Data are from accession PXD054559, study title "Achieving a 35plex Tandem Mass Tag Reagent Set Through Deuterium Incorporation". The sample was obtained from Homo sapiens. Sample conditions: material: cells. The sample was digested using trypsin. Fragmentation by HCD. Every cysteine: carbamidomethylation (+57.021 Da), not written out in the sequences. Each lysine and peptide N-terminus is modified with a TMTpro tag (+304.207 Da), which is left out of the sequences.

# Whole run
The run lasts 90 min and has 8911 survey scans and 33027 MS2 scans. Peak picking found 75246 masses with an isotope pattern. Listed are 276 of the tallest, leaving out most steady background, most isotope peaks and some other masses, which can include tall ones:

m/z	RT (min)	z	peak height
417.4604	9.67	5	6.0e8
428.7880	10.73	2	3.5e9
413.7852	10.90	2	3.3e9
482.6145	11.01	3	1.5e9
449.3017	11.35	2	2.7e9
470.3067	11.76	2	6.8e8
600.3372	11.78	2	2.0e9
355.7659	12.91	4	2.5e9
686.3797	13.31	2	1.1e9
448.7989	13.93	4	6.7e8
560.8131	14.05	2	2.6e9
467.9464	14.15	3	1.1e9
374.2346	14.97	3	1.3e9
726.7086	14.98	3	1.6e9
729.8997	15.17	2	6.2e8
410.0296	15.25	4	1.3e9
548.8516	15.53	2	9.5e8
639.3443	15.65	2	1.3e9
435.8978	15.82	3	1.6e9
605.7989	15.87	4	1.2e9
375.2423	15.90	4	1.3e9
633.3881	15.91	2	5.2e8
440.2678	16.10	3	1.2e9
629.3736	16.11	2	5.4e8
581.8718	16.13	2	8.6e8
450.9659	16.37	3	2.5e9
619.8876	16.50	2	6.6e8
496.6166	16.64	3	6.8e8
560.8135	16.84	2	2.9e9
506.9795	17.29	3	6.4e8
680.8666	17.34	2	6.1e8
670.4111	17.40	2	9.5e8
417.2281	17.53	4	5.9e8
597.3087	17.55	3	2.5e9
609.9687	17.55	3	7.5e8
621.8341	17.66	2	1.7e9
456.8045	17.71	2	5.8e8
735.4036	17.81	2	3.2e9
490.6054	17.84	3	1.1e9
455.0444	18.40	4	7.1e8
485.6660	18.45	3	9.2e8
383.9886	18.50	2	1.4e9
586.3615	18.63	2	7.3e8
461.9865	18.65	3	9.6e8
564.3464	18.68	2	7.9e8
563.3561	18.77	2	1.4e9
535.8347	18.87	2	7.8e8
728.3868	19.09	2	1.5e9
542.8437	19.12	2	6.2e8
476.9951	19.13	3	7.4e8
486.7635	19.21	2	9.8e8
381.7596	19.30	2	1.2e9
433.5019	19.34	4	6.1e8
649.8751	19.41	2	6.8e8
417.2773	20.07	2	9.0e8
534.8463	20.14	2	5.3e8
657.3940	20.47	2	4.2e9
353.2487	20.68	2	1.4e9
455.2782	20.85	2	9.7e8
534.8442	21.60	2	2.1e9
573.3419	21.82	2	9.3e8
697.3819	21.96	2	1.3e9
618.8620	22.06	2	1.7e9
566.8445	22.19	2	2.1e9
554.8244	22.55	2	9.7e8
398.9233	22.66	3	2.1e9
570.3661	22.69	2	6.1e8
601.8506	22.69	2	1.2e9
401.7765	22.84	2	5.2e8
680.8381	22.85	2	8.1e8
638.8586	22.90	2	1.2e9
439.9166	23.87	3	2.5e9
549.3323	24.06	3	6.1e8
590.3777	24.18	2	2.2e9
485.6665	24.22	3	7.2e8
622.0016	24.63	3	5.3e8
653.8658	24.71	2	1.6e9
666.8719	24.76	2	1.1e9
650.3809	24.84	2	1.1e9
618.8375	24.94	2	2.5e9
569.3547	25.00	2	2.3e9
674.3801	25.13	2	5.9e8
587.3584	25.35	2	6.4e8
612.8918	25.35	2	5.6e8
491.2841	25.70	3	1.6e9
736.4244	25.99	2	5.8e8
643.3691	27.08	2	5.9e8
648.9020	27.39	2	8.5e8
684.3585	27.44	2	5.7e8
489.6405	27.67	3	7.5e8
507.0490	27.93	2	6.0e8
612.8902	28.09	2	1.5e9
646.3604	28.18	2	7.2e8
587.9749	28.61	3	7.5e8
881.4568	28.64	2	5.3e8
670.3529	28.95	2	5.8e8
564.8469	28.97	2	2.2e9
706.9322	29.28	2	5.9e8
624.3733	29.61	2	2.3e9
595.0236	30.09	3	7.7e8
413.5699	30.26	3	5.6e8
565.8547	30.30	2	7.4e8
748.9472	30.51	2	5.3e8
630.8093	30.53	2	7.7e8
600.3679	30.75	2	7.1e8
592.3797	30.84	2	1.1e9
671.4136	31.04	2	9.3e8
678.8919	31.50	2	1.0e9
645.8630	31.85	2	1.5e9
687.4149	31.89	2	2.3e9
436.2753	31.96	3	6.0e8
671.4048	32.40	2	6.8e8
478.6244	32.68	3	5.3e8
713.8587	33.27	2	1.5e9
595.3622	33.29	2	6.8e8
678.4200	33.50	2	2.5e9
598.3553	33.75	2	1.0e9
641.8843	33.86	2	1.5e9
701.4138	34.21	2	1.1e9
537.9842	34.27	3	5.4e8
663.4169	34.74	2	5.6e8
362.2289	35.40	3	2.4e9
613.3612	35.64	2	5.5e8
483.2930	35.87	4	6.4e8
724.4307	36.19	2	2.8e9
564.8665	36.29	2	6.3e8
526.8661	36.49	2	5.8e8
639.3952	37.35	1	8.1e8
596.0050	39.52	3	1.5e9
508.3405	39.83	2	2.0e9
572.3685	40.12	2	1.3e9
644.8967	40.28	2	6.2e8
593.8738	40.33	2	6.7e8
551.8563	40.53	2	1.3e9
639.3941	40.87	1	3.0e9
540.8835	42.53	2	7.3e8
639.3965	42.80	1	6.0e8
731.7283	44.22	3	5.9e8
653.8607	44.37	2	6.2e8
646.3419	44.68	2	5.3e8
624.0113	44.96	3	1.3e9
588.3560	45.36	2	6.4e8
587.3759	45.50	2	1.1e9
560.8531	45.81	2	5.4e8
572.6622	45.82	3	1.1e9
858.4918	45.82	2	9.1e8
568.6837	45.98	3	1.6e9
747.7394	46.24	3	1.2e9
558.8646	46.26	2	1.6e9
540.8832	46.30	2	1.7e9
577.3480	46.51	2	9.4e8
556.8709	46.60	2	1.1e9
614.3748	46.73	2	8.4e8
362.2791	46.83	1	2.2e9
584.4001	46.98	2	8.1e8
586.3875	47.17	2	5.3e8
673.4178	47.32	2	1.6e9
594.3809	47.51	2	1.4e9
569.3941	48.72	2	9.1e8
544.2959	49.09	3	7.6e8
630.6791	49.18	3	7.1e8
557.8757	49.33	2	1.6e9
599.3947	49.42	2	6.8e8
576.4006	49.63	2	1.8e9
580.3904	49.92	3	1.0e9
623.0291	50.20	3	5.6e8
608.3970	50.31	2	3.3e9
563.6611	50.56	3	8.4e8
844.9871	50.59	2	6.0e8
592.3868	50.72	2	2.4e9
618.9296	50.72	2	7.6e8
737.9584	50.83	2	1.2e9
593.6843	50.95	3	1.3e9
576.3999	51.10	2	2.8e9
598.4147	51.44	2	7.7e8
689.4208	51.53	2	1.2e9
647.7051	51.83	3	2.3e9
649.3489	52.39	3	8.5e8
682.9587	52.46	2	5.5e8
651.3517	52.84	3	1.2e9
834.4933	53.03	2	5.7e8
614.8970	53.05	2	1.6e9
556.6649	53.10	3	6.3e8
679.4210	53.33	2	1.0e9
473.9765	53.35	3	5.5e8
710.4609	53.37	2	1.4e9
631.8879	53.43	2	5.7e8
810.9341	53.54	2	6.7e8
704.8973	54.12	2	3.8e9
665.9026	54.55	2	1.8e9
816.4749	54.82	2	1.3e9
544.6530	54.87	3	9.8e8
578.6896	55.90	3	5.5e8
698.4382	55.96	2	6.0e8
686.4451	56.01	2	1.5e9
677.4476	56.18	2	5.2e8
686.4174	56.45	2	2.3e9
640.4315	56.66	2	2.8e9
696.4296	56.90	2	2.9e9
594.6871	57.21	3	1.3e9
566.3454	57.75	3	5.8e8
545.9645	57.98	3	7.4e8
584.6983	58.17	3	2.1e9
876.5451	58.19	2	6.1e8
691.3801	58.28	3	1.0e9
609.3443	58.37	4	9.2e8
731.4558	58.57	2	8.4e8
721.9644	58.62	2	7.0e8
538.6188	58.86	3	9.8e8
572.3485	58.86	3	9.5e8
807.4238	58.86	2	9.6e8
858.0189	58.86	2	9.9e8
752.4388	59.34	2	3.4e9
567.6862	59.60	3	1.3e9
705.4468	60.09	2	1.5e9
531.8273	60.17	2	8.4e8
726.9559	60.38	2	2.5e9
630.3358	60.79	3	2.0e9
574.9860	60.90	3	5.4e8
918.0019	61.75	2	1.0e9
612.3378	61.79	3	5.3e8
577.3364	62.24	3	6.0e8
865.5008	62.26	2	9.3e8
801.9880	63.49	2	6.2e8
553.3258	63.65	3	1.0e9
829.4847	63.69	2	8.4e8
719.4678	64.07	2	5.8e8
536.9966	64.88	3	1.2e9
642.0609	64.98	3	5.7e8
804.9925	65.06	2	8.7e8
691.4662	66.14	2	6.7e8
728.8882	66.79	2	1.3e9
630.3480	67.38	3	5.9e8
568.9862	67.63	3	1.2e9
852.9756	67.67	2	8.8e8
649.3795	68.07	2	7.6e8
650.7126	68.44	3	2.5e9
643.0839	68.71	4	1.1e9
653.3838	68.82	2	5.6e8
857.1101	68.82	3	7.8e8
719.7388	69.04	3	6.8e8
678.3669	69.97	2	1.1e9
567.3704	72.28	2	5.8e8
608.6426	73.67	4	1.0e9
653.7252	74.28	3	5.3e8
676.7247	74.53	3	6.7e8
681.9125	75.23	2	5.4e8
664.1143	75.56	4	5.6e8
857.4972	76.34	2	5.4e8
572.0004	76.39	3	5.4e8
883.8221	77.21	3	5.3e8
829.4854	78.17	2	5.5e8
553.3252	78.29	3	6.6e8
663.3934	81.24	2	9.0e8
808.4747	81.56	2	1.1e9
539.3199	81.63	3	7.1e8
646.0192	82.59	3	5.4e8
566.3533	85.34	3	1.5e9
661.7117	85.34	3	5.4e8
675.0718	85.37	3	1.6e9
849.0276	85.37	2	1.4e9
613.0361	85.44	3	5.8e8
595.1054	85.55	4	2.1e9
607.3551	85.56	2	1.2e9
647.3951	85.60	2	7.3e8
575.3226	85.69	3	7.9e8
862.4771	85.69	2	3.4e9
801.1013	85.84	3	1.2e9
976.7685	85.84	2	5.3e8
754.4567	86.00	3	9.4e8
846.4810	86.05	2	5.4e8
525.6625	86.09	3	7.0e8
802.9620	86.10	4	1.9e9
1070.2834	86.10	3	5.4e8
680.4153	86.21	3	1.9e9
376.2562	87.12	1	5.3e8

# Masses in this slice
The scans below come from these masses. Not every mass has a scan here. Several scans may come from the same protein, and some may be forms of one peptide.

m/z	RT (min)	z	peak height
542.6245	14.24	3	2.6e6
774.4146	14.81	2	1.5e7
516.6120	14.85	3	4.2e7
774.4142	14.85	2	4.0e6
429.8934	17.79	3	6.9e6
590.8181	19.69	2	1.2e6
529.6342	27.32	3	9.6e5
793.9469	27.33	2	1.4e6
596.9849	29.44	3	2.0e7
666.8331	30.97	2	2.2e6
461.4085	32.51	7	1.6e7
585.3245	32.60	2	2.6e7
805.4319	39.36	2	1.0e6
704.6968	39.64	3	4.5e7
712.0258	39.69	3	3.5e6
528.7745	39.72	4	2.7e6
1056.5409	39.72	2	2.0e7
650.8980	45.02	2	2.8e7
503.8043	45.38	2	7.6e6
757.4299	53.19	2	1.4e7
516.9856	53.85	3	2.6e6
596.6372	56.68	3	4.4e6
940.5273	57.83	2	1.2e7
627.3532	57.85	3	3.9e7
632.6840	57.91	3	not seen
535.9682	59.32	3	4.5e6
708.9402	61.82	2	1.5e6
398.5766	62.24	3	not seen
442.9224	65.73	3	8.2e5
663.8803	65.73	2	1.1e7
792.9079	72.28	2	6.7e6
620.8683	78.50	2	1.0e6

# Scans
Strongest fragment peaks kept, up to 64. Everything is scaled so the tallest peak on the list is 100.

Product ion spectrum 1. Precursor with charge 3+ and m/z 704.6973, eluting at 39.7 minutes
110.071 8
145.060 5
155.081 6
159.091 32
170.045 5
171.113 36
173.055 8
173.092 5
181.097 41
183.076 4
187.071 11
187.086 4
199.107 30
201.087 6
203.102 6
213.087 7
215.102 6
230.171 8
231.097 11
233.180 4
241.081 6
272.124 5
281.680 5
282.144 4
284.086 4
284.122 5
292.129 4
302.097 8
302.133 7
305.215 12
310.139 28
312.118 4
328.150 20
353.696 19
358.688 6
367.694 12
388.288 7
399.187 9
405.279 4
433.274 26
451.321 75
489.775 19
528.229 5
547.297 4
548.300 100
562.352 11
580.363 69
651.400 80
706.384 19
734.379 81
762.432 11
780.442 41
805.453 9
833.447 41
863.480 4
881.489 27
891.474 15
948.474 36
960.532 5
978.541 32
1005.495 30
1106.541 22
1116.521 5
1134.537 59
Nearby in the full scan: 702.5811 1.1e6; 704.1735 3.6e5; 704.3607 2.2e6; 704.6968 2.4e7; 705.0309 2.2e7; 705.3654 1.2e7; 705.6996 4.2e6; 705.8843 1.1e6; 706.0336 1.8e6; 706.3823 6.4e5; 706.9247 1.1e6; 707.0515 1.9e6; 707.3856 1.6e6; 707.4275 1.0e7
Top candidate: QDWVDGEPTEAEK [99%]
Source protein: DNA-dependent protein kinase catalytic subunit (PRKDC, P78527)
Matched peaks: y1 +K (451.321), y2 +E (580.363), y3 +A (651.400), y4 +E (780.442), y5 +T (881.489), y6 +P (978.541), y6++ (489.775), b1 +Q (433.274), b2 +D (548.300), b3 +W (734.379), b4 +V (833.447), b5 +D (948.474), b6 +G (1005.495), b7 +E (1134.537), y2-H2O (562.352), y2-H2O++ (281.680), y4-H2O (762.432), y5-H2O (863.480), y6-H2O (960.532), b7-H2O (1116.521), a1 (405.279), a3 (706.384), a4 (805.453), a7 (1106.541), internal DG-CO (145.060), internal PT-CO (171.113), internal DG (173.055), internal EA-CO (173.092), internal PT-H2O (181.097), internal EA-H2O (183.076), internal GE (187.071), internal PT (199.107), internal EA (201.087), internal TE-CO (203.102), internal TE-H2O (213.087), internal VD (215.102), internal TE (231.097), internal VDG (272.124), internal DGE-H2O (284.086), internal GEP (284.122), internal DGE (302.097), internal TEA (302.133), internal EPT-H2O (310.139), internal EPT (328.150), internal PTEA (399.187), internal PTEAE (528.229), imm W (159.091), tag ion (305.215)

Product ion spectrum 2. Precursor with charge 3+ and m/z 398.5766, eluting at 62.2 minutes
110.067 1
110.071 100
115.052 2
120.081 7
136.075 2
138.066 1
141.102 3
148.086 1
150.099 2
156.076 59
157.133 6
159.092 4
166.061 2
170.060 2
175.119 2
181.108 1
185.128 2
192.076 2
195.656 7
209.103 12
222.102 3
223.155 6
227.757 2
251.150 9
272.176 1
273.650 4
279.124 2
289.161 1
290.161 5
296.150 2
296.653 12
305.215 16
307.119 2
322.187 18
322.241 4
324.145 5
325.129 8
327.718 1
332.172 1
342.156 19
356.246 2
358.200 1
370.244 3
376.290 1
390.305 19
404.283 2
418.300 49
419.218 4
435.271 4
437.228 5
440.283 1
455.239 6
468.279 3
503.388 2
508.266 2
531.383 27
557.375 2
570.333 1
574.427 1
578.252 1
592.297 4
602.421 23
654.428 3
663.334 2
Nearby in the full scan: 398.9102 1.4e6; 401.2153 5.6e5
Top candidate: ILAHLWH [99%]
Source protein: Replication factor C subunit 2 (RFC2, P35250)
Matched peaks: y1 +H (156.076), y2 +W (342.156), y3 +L (455.239), y4 +H (592.297), y4++ (296.653), y5 +A (663.334), y5++ (332.172), b1 +I (418.300), b2 +L (531.383), b3 +A (602.421), b4++ +H (370.244), y1-H2O (138.066), y2-H2O (324.145), y3-H2O (437.228), a1 (390.305), a2 (503.388), a3 (574.427), internal LA-CO (157.133), internal AH-CO (181.108), internal LA (185.128), internal AH (209.103), internal HL-CO (223.155), internal HL (251.150), internal LAH (322.187), internal LAHL (435.271), internal AHLW (508.266), imm H (110.071), imm W (159.092), tag ion (305.215)

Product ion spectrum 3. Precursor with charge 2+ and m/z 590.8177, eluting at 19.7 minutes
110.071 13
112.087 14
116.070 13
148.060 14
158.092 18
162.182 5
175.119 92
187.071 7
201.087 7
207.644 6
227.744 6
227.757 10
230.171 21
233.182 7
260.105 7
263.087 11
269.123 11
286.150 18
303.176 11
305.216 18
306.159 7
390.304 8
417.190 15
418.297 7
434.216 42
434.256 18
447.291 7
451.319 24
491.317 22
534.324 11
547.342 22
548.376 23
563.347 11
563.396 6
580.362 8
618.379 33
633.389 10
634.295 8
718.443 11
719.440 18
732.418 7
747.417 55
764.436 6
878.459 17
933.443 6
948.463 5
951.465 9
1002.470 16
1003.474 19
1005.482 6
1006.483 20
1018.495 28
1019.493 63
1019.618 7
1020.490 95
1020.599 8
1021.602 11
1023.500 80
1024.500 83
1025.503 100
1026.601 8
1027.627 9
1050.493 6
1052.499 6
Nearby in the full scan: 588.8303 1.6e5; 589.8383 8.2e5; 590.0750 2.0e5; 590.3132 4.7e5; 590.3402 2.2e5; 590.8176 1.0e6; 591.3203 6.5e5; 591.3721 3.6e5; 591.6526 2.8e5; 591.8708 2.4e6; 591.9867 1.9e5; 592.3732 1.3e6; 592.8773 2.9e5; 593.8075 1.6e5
Top candidate: ELAEMQR [99%]
Source protein: Cingulin-like protein 1 (CGNL1, Q0VF96)
Matched peaks: y1 +R (175.119), y2 +Q (303.176), y3 +M (434.216), y5 +AE (634.295), b1 +E (434.256), b2 +L (547.342), b3 +A (618.379), b4 +E (747.417), b5 +M (878.459), y1-NH3 (158.092), y2-NH3 (286.150), y3-NH3 (417.190), imm R-NH3 (112.087), tag ion (305.216)

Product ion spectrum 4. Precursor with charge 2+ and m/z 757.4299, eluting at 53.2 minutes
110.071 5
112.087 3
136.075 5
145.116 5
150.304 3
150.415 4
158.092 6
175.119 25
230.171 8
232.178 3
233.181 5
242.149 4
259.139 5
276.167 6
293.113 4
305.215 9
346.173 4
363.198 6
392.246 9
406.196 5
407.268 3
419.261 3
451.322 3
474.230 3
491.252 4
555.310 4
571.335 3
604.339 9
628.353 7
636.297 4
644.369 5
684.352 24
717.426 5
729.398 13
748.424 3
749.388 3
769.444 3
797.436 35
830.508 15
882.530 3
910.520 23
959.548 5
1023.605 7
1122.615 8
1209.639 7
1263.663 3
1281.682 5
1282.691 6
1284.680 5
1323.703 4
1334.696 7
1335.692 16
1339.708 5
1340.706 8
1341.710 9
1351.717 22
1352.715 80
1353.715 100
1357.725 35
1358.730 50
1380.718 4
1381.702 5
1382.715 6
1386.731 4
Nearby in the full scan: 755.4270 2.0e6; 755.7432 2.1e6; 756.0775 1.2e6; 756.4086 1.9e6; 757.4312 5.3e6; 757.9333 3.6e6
Top candidate: SYELILQSTR [99%]
Source protein: DNA-dependent protein kinase catalytic subunit (PRKDC, P78527)
Matched peaks: y1 +R (175.119), y2 +T (276.167), y3 +S (363.198), y4 +Q (491.252), y5 +L (604.339), y6 +I (717.426), y7 +L (830.508), y8 +E (959.548), y9 +Y (1122.615), b1 +S (392.246), b2 +Y (555.310), b3 +E (684.352), b4 +L (797.436), b5 +I (910.520), b6 +L (1023.605), y1-NH3 (158.092), y2-NH3 (259.139), y3-NH3 (346.173), y4-NH3 (474.230), a4 (769.444), a5 (882.530), prec-H2O++ (748.424), internal YEL (406.196), imm R-NH3 (112.087), imm Y (136.075), tag ion (305.215)

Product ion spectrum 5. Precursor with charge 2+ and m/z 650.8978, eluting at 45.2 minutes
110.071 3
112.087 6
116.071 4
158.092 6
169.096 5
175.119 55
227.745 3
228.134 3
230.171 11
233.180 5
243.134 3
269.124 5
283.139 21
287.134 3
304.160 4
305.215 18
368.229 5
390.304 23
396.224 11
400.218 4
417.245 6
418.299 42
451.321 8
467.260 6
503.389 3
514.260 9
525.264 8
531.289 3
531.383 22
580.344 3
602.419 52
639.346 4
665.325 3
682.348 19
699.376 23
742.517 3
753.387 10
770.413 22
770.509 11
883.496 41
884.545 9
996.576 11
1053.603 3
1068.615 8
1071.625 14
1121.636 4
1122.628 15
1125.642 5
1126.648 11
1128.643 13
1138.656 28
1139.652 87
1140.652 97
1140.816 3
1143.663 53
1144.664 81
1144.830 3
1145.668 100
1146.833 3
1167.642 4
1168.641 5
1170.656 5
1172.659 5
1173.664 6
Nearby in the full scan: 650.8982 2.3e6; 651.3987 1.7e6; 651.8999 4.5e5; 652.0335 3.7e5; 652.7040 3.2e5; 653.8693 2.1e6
Top candidate: IIAPANLER [99%]
Source protein: Abl interactor 2 (ABI2, Q9NYB9)
Matched peaks: y1 +R (175.119), y2 +E (304.160), y3 +L (417.245), y4 +N (531.289), y6 +PA (699.376), y7 +A (770.413), y8 +I (883.496), b1 +I (418.299), b2 +I (531.383), b3 +A (602.419), b5 +PA (770.509), b6 +N (884.545), y1-NH3 (158.092), y2-NH3 (287.134), y3-NH3 (400.218), y4-NH3 (514.260), y6-NH3 (682.348), y7-NH3 (753.387), a1 (390.304), a2 (503.389), a5 (742.517), internal PAN (283.139), internal PANL (396.224), internal PANLE (525.264), imm R-NH3 (112.087), tag ion (305.215)

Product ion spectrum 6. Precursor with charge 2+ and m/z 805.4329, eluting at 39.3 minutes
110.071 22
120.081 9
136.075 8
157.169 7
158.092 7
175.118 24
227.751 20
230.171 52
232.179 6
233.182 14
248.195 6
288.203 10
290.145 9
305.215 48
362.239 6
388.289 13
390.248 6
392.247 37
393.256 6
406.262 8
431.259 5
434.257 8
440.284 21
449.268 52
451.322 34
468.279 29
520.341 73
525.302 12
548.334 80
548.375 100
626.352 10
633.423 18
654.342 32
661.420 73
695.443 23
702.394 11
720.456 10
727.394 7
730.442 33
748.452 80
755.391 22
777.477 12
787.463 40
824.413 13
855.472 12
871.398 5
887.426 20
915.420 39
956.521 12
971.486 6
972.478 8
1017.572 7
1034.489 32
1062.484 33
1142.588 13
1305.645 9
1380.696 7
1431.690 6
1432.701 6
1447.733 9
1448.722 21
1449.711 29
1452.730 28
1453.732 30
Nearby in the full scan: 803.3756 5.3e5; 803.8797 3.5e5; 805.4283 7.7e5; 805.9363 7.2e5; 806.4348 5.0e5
Top candidate: YGETCFPK [99%]
Source protein: Zinc finger protein 24 (ZNF24, P17028)
Matched peaks: y1 +K (451.322), y2 +P (548.375), y3 +F (695.443), y4 +C (855.472), y5 +T (956.521), y7 +GE (1142.588), b1 +Y (468.279), b2 +G (525.302), b3 +E (654.342), b4 +T (755.391), b5 +C (915.420), b6 +F (1062.484), a1 (440.284), a3 (626.352), a4 (727.394), a5 (887.426), a6 (1034.489), imm F (120.081), imm Y (136.075), tag ion (305.215)

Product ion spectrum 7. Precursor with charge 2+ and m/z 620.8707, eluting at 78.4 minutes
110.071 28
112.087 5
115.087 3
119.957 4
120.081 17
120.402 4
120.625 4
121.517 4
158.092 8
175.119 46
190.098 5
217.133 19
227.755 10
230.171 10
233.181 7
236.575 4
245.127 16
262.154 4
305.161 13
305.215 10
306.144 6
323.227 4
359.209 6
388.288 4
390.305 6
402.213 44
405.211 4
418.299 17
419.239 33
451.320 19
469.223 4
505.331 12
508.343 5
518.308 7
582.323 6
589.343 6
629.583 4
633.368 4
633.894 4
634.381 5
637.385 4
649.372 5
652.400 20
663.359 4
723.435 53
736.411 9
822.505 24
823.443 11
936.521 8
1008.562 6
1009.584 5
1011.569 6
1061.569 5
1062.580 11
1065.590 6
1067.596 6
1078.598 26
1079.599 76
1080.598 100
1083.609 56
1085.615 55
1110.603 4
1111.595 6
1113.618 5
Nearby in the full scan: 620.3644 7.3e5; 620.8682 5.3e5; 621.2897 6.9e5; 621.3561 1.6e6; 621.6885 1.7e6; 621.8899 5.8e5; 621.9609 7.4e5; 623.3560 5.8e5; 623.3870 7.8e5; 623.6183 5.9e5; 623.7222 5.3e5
Top candidate: LSFAVPFR [99%]
Source protein: DNA-dependent protein kinase catalytic subunit (PRKDC, P78527)
Matched peaks: y1 +R (175.119), y3 +PF (419.239), y4 +V (518.308), y5 +A (589.343), y6 +F (736.411), y7 +S (823.443), b1 +L (418.299), b2 +S (505.331), b3 +F (652.400), b4 +A (723.435), b5 +V (822.505), y1-NH3 (158.092), y2-NH3 (305.161), y3-NH3 (402.213), b3-H2O (634.381), a1 (390.305), internal SFA (306.144), internal SFAV (405.211), imm R-NH3 (112.087), imm F (120.081), tag ion (305.215)

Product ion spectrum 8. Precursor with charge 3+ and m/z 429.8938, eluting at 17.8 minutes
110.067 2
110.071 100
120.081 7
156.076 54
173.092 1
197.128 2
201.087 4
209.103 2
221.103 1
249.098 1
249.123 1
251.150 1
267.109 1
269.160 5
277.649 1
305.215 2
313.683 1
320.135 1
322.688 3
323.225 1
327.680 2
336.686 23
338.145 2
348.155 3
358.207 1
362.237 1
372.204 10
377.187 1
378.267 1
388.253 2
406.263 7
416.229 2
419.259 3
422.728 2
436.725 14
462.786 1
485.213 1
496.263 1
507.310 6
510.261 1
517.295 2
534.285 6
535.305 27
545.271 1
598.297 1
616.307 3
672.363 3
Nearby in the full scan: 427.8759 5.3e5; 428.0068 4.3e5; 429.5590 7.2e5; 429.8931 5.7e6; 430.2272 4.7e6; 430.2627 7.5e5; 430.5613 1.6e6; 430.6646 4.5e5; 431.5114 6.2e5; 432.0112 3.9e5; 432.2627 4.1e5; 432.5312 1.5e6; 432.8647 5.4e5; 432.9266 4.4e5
Top candidate: TEHAEFLH [99%]
Source protein: Dynamin-2 (DNM2, P50570)
Matched peaks: y1 +H (156.076), y2 +L (269.160), y3 +F (416.229), y4 +E (545.271), y5 +A (616.307), y6++ +H (377.187), b1 +T (406.263), b2 +E (535.305), b3 +H (672.363), b3++ (336.686), b4++ +A (372.204), b5++ +E (436.725), b6++ +F (510.261), y2-H2O (251.150), y5-H2O (598.297), b2-H2O (517.295), b3-H2O++ (327.680), a1 (378.267), a2 (507.310), internal AE-CO (173.092), internal AE (201.087), internal HA (209.103), internal EH-H2O (249.098), internal EH (267.109), internal EHA-H2O (320.135), internal EHA (338.145), internal AEF (348.155), internal HAEF (485.213), imm H (110.071), imm F (120.081), tag ion (305.215)

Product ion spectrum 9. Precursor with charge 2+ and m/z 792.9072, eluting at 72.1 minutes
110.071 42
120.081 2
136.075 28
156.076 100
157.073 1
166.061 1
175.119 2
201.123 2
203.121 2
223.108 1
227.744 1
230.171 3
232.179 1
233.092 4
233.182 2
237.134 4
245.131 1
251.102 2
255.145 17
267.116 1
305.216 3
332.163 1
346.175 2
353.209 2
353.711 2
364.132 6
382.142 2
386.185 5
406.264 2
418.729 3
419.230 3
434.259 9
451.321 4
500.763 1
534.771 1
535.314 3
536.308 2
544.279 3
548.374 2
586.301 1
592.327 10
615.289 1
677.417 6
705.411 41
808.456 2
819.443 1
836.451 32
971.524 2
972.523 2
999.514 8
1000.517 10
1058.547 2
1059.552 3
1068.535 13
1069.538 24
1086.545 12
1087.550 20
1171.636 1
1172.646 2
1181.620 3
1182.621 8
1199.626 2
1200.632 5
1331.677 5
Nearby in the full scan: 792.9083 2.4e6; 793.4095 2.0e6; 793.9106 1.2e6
Top candidate: ETGLMYSIMVH [99%]
Source protein: DNA-dependent protein kinase catalytic subunit (PRKDC, P78527)
Matched peaks: y1 +H (156.076), y2 +V (255.145), y3 +M (386.185), y5 +SI (586.301), b1 +E (434.259), b3 +TG (592.327), b4 +L (705.411), b5 +M (836.451), b6 +Y (999.514), b7 +S (1086.545), b8 +I (1199.626), y2-H2O (237.134), b7-H2O (1068.535), b8-H2O (1181.620), a1 (406.264), a4 (677.417), a5 (808.456), a6 (971.524), a7 (1058.547), a8 (1171.636), internal SI (201.123), internal YS-CO (223.108), internal YS-H2O (233.092), internal LM (245.131), internal YS (251.102), internal SIM (332.163), internal MYS-H2O (364.132), internal MYS (382.142), imm H (110.071), imm Y (136.075), tag ion (305.216), a6 13C (972.523), b6 13C (1000.517), a7 13C (1059.552)

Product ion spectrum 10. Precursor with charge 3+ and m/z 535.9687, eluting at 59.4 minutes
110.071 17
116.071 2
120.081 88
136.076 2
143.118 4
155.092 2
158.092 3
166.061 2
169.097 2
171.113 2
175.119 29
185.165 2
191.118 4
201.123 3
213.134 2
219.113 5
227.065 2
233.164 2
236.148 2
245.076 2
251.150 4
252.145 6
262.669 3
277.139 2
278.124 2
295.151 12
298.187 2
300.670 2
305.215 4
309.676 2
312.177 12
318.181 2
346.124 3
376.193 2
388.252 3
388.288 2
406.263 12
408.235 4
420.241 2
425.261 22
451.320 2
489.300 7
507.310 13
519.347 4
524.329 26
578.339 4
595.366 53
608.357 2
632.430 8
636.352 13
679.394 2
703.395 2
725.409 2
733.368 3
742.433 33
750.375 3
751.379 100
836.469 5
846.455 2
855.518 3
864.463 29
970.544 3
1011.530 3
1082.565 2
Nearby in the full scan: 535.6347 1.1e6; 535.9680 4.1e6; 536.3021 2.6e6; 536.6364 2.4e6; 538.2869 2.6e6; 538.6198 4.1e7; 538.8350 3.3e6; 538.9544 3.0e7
Top candidate: TTEDLFAVIHR [99%]
Source protein: Actin remodeling regulator NHS (NHS, Q6T4R5)
Matched peaks: y1 +R (175.119), y2 +H (312.177), y3 +I (425.261), y3++ (213.134), y4 +V (524.329), y4++ (262.669), y5 +A (595.366), y5++ (298.187), y6 +F (742.433), y7 +L (855.518), y8 +D (970.544), b1 +T (406.263), b2 +T (507.310), b3 +E (636.352), b4 +D (751.379), b5 +L (864.463), b6 +F (1011.530), b7 +A (1082.565), y1-NH3 (158.092), y2-NH3 (295.151), y3-NH3 (408.235), y5-NH3 (578.339), y6-NH3 (725.409), b2-H2O (489.300), b4-H2O (733.368), b5-H2O (846.455), a3 (608.357), a5 (836.469), internal AV-CO (143.118), internal AV (171.113), internal FA-CO (191.118), internal FA (219.113), internal ED-H2O (227.065), internal ED (245.076), internal IH (251.150), internal FAV (318.181), internal TED (346.124), imm H (110.071), imm F (120.081), tag ion (305.215)

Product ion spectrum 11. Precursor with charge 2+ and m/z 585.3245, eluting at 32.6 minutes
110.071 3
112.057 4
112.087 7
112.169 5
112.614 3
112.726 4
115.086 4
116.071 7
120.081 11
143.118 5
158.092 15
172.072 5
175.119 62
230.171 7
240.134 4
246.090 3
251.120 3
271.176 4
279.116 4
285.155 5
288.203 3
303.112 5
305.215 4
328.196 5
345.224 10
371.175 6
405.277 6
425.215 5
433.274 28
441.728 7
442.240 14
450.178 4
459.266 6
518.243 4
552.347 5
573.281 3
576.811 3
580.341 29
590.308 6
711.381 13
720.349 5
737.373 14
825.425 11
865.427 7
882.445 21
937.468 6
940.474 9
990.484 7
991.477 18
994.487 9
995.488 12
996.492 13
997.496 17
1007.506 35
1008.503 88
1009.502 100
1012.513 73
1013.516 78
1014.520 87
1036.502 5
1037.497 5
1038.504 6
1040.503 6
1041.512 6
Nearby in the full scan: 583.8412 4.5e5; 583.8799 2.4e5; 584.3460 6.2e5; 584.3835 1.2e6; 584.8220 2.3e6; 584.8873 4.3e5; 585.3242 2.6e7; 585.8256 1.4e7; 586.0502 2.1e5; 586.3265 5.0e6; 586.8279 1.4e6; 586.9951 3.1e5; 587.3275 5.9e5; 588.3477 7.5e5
Top candidate: QFMNGIR [99%]
Source protein: Arf-GAP with coiled-coil, ANK repeat and PH domain-containing protein 2 (ACAP2, Q15057)
Matched peaks: y1 +R (175.119), y2 +I (288.203), y3 +G (345.224), y4 +N (459.266), y5 +M (590.308), y6 +F (737.373), b1 +Q (433.274), b2 +F (580.341), b3 +M (711.381), b4 +N (825.425), b5 +G (882.445), y1-NH3 (158.092), y2-NH3 (271.176), y3-NH3 (328.196), y4-NH3 (442.240), y5-NH3 (573.281), y6-NH3 (720.349), b5-NH3 (865.427), a1 (405.277), a2 (552.347), prec-NH3++ (576.811), internal NGI (285.155), internal MNG (303.112), internal FMNG (450.178), imm R-NH3 (112.087), imm F (120.081), tag ion (305.215)

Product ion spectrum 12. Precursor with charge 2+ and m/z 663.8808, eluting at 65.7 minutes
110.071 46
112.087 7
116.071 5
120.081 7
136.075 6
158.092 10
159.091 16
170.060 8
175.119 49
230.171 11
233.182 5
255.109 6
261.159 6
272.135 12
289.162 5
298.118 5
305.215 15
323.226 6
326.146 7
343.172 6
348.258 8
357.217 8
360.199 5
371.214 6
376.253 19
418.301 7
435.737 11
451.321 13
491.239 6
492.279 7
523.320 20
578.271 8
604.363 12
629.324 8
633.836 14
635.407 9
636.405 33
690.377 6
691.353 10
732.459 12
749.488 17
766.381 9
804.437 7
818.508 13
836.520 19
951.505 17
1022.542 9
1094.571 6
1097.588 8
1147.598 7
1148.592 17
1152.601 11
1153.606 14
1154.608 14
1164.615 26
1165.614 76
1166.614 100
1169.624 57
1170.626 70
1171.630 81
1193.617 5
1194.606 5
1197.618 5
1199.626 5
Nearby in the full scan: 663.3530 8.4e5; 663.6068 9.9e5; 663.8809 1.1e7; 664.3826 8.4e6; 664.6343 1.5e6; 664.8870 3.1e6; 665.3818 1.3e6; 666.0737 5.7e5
Top candidate: AFLLSMANR [99%]
Source protein: NK-tumor recognition protein (NKTR, P30414)
Matched peaks: y1 +R (175.119), y2 +N (289.162), y3 +A (360.199), y4 +M (491.239), y5 +S (578.271), y6 +L (691.353), y7 +L (804.437), y8 +F (951.505), b1 +A (376.253), b2 +F (523.320), b3 +L (636.405), b4 +L (749.488), b5 +S (836.520), y1-NH3 (158.092), y2-NH3 (272.135), y3-NH3 (343.172), b5-H2O (818.508), a1 (348.258), imm R-NH3 (112.087), imm F (120.081), tag ion (305.215)

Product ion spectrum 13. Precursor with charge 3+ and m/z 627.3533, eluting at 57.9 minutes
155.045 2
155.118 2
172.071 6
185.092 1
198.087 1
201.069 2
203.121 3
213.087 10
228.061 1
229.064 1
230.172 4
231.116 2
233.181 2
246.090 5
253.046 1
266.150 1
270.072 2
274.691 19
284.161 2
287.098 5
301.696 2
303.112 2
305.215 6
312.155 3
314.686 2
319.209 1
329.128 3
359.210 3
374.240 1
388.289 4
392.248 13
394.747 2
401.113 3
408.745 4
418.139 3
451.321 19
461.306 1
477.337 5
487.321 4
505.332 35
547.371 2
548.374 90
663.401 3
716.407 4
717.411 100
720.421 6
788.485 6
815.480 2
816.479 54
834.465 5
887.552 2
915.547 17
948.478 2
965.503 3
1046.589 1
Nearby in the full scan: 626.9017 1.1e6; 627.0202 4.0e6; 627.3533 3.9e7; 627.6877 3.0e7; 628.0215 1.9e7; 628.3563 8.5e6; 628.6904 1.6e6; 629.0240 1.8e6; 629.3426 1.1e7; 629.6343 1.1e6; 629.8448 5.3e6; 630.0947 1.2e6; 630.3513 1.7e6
Top candidate: SLPDVVMNGDPK [99%]
Source protein: Cysteine desulfurase (NFS1, Q9Y697)
Matched peaks: y1 +K (451.321), y2 +P (548.374), y2++ (274.691), y3 +D (663.401), y4 +G (720.421), y5 +N (834.465), y6 +M (965.503), b1 +S (392.248), b2 +L (505.332), b4 +PD (717.411), b5 +V (816.479), b6 +V (915.547), b7 +M (1046.589), y6-NH3 (948.478), b2-H2O (487.321), a2 (477.337), a5 (788.485), a6 (887.552), internal NG (172.071), internal PD-CO (185.092), internal VM-CO (203.121), internal PD (213.087), internal VM (231.116), internal MN (246.090), internal NGD (287.098), internal MNG (303.112), internal PDV (312.155), internal MNGD (418.139), tag ion (305.215)

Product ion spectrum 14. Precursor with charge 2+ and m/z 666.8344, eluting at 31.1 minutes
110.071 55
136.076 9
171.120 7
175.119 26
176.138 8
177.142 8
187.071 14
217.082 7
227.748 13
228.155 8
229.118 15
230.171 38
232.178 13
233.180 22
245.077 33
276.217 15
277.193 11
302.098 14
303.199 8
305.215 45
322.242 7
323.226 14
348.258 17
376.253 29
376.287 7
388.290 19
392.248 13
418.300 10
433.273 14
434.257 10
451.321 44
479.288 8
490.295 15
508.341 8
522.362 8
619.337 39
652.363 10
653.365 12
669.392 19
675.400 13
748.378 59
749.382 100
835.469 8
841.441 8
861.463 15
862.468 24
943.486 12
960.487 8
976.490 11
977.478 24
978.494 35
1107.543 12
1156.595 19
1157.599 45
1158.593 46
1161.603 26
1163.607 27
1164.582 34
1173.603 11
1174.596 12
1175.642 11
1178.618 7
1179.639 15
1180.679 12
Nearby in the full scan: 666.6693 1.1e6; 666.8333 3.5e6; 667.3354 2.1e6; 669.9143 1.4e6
Top candidate: not identified

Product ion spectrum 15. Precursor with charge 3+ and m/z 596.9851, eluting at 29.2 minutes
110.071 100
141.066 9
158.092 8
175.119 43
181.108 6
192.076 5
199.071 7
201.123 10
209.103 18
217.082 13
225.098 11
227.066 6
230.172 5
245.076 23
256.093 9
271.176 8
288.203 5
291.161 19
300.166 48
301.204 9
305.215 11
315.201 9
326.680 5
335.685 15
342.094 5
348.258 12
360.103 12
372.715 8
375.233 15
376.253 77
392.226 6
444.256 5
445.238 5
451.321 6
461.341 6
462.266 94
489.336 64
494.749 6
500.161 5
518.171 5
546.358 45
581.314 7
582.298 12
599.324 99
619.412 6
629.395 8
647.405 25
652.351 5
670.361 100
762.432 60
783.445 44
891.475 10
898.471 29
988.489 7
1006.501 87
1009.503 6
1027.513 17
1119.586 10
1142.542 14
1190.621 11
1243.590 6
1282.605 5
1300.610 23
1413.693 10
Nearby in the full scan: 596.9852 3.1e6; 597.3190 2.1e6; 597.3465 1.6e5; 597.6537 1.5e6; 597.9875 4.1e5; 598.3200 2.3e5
Top candidate: AIGTDEDLAHSSIR [99%]
Source protein: Cysteine desulfurase (NFS1, Q9Y697)
Matched peaks: y1 +R (175.119), y2 +I (288.203), y3 +S (375.233), y4 +S (462.266), y5 +H (599.324), y5++ (300.166), y6 +A (670.361), y6++ (335.685), y7 +L (783.445), y7++ (392.226), y8 +D (898.471), y9 +E (1027.513), y10 +D (1142.542), y11 +T (1243.590), y12 +G (1300.610), y13 +I (1413.693), b1 +A (376.253), b2 +I (489.336), b3 +G (546.358), b4 +T (647.405), b5 +D (762.432), b6 +E (891.475), b7 +D (1006.501), b8 +L (1119.586), b9 +A (1190.621), y1-NH3 (158.092), y2-NH3 (271.176), y4-H2O (444.256), y4-NH3 (445.238), y5-H2O (581.314), y5-NH3 (582.298), y5-H2O++ (291.161), y6-H2O (652.351), y6-H2O++ (326.680), y9-H2O (1009.503), y12-H2O (1282.605), b4-H2O (629.395), b7-H2O (988.489), a1 (348.258), a2 (461.341), a4 (619.412), internal AH-CO (181.108), internal TD-H2O (199.071), internal SI (201.123), internal AH (209.103), internal TD (217.082), internal HS (225.098), internal DE-H2O (227.066), internal DE (245.076), internal DED-H2O (342.094), internal DED (360.103), imm H (110.071), tag ion (305.215)

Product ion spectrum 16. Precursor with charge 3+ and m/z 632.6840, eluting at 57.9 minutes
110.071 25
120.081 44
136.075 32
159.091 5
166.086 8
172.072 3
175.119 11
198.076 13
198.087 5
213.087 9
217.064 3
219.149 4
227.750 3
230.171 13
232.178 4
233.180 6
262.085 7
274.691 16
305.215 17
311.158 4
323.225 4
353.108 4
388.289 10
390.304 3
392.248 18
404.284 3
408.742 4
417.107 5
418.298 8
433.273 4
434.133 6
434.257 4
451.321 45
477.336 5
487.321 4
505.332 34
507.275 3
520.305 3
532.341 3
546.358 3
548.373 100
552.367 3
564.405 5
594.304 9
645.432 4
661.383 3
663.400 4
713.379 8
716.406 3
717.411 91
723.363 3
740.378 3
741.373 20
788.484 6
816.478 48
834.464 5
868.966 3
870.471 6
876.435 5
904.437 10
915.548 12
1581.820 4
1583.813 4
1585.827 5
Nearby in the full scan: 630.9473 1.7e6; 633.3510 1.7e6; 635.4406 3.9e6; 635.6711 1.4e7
Against scan 13, this peptide measures about 15.99 Da heavier. Shared peaks include scan 13's b4, b5, b6, y1, y2, y2++, y3 and y5.
Top candidate: SLPDVVM(+15.99)NGDPK [99%]
Source protein: Cysteine desulfurase (NFS1, Q9Y697)
Matched peaks: y1 +K (451.321), y2 +P (548.373), y2++ (274.691), y3 +D (663.400), y5 +NG (834.464), b1 +S (392.248), b2 +L (505.332), b4 +PD (717.411), b5 +V (816.478), b6 +V (915.548), b2-H2O (487.321), a2 (477.336), a5 (788.484), internal NG (172.072), internal PD (213.087), internal M(+15.99)N (262.085), internal M(+15.99)NGD (434.133), tag ion (305.215)

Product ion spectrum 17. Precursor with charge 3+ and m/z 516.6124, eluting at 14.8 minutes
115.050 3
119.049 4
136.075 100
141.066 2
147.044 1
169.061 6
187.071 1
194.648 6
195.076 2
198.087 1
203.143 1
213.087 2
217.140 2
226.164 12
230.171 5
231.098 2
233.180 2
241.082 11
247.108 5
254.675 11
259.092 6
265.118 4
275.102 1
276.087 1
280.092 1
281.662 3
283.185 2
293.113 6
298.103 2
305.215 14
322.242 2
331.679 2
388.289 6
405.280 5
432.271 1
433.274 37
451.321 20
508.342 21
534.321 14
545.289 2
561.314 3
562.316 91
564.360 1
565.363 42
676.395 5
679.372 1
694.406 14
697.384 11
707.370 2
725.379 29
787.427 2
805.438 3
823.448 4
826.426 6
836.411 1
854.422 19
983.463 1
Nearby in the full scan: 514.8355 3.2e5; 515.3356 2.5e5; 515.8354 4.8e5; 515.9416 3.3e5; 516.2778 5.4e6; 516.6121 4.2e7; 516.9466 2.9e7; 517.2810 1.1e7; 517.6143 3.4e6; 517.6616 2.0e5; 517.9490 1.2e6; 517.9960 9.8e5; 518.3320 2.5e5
Top candidate: QEYEEGGK [99%]
Source protein: Actin-like protein 6A (ACTL6A, O96019) (or a close relative)
Matched peaks: y1 +K (451.321), y1++ (226.164), y2 +G (508.342), y2++ (254.675), y3 +G (565.363), y3++ (283.185), y4 +E (694.406), y5 +E (823.448), b1 +Q (433.274), b2 +E (562.316), b3 +Y (725.379), b4 +E (854.422), b5 +E (983.463), y4-H2O (676.395), y5-H2O (805.438), b2-NH3 (545.289), b3-H2O (707.370), b4-H2O (836.411), a1 (405.280), a2 (534.321), a3 (697.384), a4 (826.426), internal GG (115.050), internal EG-H2O (169.061), internal EG (187.071), internal EE-CO (231.098), internal EE-H2O (241.082), internal EE (259.092), internal EY-CO (265.118), internal EY-H2O (275.102), internal EY (293.113), imm Y (136.075), tag ion (305.215)

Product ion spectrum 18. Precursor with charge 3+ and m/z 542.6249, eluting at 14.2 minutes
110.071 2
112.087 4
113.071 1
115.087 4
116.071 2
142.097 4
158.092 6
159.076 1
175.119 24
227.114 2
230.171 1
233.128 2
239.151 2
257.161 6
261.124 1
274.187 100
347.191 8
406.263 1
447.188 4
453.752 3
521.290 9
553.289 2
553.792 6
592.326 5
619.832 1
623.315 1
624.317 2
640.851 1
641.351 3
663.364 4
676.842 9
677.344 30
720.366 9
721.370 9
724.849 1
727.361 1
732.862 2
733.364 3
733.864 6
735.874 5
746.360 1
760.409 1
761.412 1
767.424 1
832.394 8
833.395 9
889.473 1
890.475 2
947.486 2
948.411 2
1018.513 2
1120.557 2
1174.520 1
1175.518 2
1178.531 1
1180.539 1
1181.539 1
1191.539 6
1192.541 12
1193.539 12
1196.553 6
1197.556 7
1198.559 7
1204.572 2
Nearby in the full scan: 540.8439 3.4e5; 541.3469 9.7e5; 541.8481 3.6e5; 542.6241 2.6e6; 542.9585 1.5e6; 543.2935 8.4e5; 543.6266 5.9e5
Top candidate: TDAASRPYADVR [99%]
Source protein: NK-tumor recognition protein (NKTR, P30414)
Matched peaks: y1 +R (175.119), y2 +V (274.187), y5 +YAD (623.315), y6 +P (720.366), y10++ (553.289), b1 +T (406.263), b2 +D (521.290), b3 +A (592.326), b4 +A (663.364), b6++ +SR (453.752), b10++ (676.842), y1-NH3 (158.092), y2-NH3 (257.161), b6-NH3 (889.473), internal AS (159.076), internal PY-CO (233.128), internal PY (261.124), internal PYAD (447.188), imm R-NH3 (112.087)

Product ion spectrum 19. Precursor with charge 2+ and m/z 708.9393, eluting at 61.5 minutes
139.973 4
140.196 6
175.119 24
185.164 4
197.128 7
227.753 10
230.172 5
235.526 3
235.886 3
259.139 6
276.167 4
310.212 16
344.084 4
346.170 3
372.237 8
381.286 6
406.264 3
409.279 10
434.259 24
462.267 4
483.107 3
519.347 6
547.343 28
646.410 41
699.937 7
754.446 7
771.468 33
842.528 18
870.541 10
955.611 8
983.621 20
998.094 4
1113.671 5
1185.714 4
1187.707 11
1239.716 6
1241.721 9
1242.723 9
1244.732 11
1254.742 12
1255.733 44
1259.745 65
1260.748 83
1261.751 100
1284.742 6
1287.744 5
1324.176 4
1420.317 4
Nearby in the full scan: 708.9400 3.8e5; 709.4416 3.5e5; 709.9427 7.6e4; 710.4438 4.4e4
Top candidate: EIVPVLVSTR [99%]
Source protein: Acetyl-CoA acetyltransferase, cytosolic (ACAT2, Q9BWD1)
Matched peaks: y1 +R (175.119), y2 +T (276.167), y4 +VS (462.267), y7 +PVL (771.468), y8 +V (870.541), y9 +I (983.621), b1 +E (434.259), b2 +I (547.343), b3 +V (646.410), b5 +PV (842.528), b6 +L (955.611), y2-NH3 (259.139), y3-NH3 (346.170), y7-NH3 (754.446), a1 (406.264), a2 (519.347), prec-H2O++ (699.937), internal IVP (310.212), internal IVPV (409.279)

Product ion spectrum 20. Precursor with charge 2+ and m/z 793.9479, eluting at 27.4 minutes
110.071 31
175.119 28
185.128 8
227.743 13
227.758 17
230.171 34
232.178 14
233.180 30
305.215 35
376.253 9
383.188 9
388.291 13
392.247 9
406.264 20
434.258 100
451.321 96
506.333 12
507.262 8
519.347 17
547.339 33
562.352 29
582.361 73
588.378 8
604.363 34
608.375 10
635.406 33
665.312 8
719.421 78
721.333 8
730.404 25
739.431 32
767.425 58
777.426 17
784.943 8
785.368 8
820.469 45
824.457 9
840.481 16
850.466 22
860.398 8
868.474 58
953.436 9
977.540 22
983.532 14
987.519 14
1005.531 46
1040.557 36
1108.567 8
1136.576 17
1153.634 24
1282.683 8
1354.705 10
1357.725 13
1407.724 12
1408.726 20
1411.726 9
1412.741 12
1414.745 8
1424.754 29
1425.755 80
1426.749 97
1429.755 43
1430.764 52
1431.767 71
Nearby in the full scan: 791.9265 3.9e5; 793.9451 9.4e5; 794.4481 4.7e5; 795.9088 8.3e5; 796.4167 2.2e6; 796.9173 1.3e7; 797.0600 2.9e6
Top candidate: EIGYTHMK [99%]
Source protein: Replication factor C subunit 2 (RFC2, P35250)
Matched peaks: y1 +K (451.321), y2 +M (582.361), y3 +H (719.421), y4 +T (820.469), y5 +Y (983.532), y6 +G (1040.557), y7 +I (1153.634), b1 +E (434.258), b2 +I (547.339), b3 +G (604.363), b4 +Y (767.425), b5 +T (868.474), b6 +H (1005.531), b7 +M (1136.576), b5-H2O (850.466), b6-H2O (987.519), a1 (406.264), a2 (519.347), a4 (739.431), a5 (840.481), a6 (977.540), prec-H2O++ (784.943), imm H (110.071), tag ion (305.215)

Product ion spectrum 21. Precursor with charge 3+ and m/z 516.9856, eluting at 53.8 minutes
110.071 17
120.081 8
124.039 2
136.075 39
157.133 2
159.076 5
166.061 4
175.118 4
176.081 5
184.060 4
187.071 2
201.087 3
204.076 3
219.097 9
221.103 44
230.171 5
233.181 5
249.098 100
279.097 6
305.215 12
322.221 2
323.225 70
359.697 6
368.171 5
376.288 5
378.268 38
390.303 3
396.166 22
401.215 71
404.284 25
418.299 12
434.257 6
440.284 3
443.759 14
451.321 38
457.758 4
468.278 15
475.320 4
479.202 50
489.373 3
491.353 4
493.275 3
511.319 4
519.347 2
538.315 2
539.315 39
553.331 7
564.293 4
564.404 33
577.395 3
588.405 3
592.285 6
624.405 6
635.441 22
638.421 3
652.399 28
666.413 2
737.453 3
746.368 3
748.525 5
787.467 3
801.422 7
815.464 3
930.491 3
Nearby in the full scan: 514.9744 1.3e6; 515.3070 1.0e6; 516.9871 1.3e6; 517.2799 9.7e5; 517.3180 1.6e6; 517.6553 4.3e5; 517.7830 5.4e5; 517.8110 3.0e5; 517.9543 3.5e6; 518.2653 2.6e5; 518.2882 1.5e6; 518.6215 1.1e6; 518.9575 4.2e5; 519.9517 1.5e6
Top candidate: FYGELALK [85%]
Source protein: DNA-dependent protein kinase catalytic subunit (PRKDC, P78527)
Matched peaks: y1 +K (451.321), y2 +L (564.404), y3 +A (635.441), y4 +L (748.525), imm F (120.081), imm Y (136.075), tag ion (305.215)

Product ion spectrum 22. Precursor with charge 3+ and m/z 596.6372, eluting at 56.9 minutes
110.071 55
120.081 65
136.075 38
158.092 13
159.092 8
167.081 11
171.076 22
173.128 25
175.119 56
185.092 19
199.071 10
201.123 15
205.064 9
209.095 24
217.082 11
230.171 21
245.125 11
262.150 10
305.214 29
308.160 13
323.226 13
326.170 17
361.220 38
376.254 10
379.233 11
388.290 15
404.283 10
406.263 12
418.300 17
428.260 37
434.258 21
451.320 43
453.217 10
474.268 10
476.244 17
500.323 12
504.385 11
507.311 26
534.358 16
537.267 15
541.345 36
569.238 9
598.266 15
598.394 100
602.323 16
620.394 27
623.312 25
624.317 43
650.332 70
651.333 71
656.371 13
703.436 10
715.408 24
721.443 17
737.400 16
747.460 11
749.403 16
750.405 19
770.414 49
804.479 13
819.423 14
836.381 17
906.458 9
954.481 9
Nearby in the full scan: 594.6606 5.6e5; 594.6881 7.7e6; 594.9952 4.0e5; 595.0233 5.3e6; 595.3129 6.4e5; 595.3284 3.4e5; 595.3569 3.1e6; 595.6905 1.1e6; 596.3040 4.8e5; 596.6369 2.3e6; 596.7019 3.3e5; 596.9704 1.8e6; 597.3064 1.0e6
Top candidate: TEDVSSEIFDVSR [99%]
Source protein: TSC22 domain family protein 2 (TSC22D2, O75157)
Matched peaks: y1 +R (175.119), y2 +S (262.150), y3 +V (361.220), y4 +D (476.244), y5 +F (623.312), b1 +T (406.263), b3 +ED (650.332), b4 +V (749.403), y1-NH3 (158.092), y2-NH3 (245.125), a2 (507.311), imm F (120.081), tag ion (305.214)

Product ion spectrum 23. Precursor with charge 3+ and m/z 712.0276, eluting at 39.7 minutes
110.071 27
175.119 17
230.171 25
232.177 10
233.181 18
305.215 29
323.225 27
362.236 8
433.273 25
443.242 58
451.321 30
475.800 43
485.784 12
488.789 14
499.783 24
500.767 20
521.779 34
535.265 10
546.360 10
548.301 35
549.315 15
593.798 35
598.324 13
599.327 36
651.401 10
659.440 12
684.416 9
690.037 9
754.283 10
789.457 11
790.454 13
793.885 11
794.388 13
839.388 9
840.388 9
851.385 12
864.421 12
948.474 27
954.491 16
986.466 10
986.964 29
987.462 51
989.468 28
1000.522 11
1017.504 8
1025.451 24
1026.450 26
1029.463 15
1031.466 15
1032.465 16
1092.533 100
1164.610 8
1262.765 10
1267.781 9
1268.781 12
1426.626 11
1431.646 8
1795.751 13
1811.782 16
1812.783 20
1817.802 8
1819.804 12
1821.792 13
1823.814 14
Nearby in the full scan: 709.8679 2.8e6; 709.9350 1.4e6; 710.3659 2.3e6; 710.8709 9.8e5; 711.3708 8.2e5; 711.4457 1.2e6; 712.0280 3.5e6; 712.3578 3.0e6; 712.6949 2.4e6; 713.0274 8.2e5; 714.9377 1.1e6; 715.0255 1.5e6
Relative to scan 1, this peptide measures about 21.99 Da heavier. The peaks in common include that scan's b1, b2, b5, y1 and y3. Moved by the same mass, divided by the ion's charge: scan 1's y6 to 1000.522, y6++ to 500.767.
Top candidate: QDWVDGEPTEAEK with a sodium ion in place of a proton (+21.982 Da); the site is not settled [90%]
Source protein: DNA-dependent protein kinase catalytic subunit (PRKDC, P78527)
Matched peaks: y1 +K (451.321), y3 +AE (651.401), y6 +PTE(+21.98) (1000.522), y6++ (500.767), y8++ +GE (593.798), y11++ +WVD (793.885), b1 +Q (433.273), b2 +D (548.301), b5 +WVD (948.474), tag ion (305.215), y11++ 13C (794.388)

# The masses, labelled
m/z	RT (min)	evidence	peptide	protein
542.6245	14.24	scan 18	TDAASRPYADVR	NKTR
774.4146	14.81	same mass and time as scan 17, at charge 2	QEYEEGGK	ACTL6A (or a close relative)
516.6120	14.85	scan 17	QEYEEGGK	ACTL6A (or a close relative)
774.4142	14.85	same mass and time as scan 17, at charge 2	QEYEEGGK	ACTL6A (or a close relative)
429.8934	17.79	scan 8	TEHAEFLH	DNM2
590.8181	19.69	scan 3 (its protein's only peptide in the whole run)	ELAEMQR	CGNL1 (rests on one peptide)
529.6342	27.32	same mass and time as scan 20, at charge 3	EIGYTHMK	RFC2
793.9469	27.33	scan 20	EIGYTHMK	RFC2
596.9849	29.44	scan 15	AIGTDEDLAHSSIR	NFS1
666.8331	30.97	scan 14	not assigned	-
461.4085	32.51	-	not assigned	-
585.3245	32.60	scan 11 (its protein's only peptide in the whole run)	QFMNGIR	ACAP2 (rests on one peptide)
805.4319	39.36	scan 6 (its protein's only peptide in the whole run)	YGETCFPK	ZNF24 (rests on one peptide)
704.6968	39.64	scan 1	QDWVDGEPTEAEK	PRKDC
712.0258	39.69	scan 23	QDWVDGEPTEAEK plus a sodium ion in place of a proton (+21.982 Da), site not determined	PRKDC
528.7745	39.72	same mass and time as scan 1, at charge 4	QDWVDGEPTEAEK	PRKDC
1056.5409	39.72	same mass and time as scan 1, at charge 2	QDWVDGEPTEAEK	PRKDC
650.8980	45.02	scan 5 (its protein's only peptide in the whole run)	IIAPANLER	ABI2 (rests on one peptide)
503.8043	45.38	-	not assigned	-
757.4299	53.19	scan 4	SYELILQSTR	PRKDC
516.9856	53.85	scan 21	FYGELALK	PRKDC
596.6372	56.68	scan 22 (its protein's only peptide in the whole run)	TEDVSSEIFDVSR	TSC22D2 (rests on one peptide)
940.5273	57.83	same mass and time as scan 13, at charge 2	SLPDVVMNGDPK	NFS1
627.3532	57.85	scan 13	SLPDVVMNGDPK	NFS1
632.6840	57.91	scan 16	SLPDVVM(+15.99)NGDPK	NFS1
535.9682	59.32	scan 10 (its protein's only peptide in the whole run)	TTEDLFAVIHR	NHS (rests on one peptide)
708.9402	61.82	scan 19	EIVPVLVSTR	ACAT2
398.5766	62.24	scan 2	ILAHLWH	RFC2
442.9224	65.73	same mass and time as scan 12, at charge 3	AFLLSMANR	NKTR
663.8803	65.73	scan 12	AFLLSMANR	NKTR
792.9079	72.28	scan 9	ETGLMYSIMVH	PRKDC
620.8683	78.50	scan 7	LSFAVPFR	PRKDC

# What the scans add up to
- Scans 1, 4, 7, 9, 21 and 23: 5 peptides of DNA-dependent protein kinase catalytic subunit (PRKDC, P78527). These scans cover residues 156-163, 650-659, 892-899, 2979-2991 and 3976-3986 of its 4128 residues.
- Scans 2 and 20: 2 peptides of Replication factor C subunit 2 (RFC2, P35250). These scans cover residues 281-287 and 319-326 of its 354 residues.
- Scans 12 and 18: 2 peptides of NK-tumor recognition protein (NKTR, P30414). These scans cover residues 106-114 and 158-169 of its 1462 residues.
- Scans 13, 15 and 16: 2 peptides of Cysteine desulfurase (NFS1, Q9Y697). These scans cover residues 336-347 and 394-407 of its 457 residues.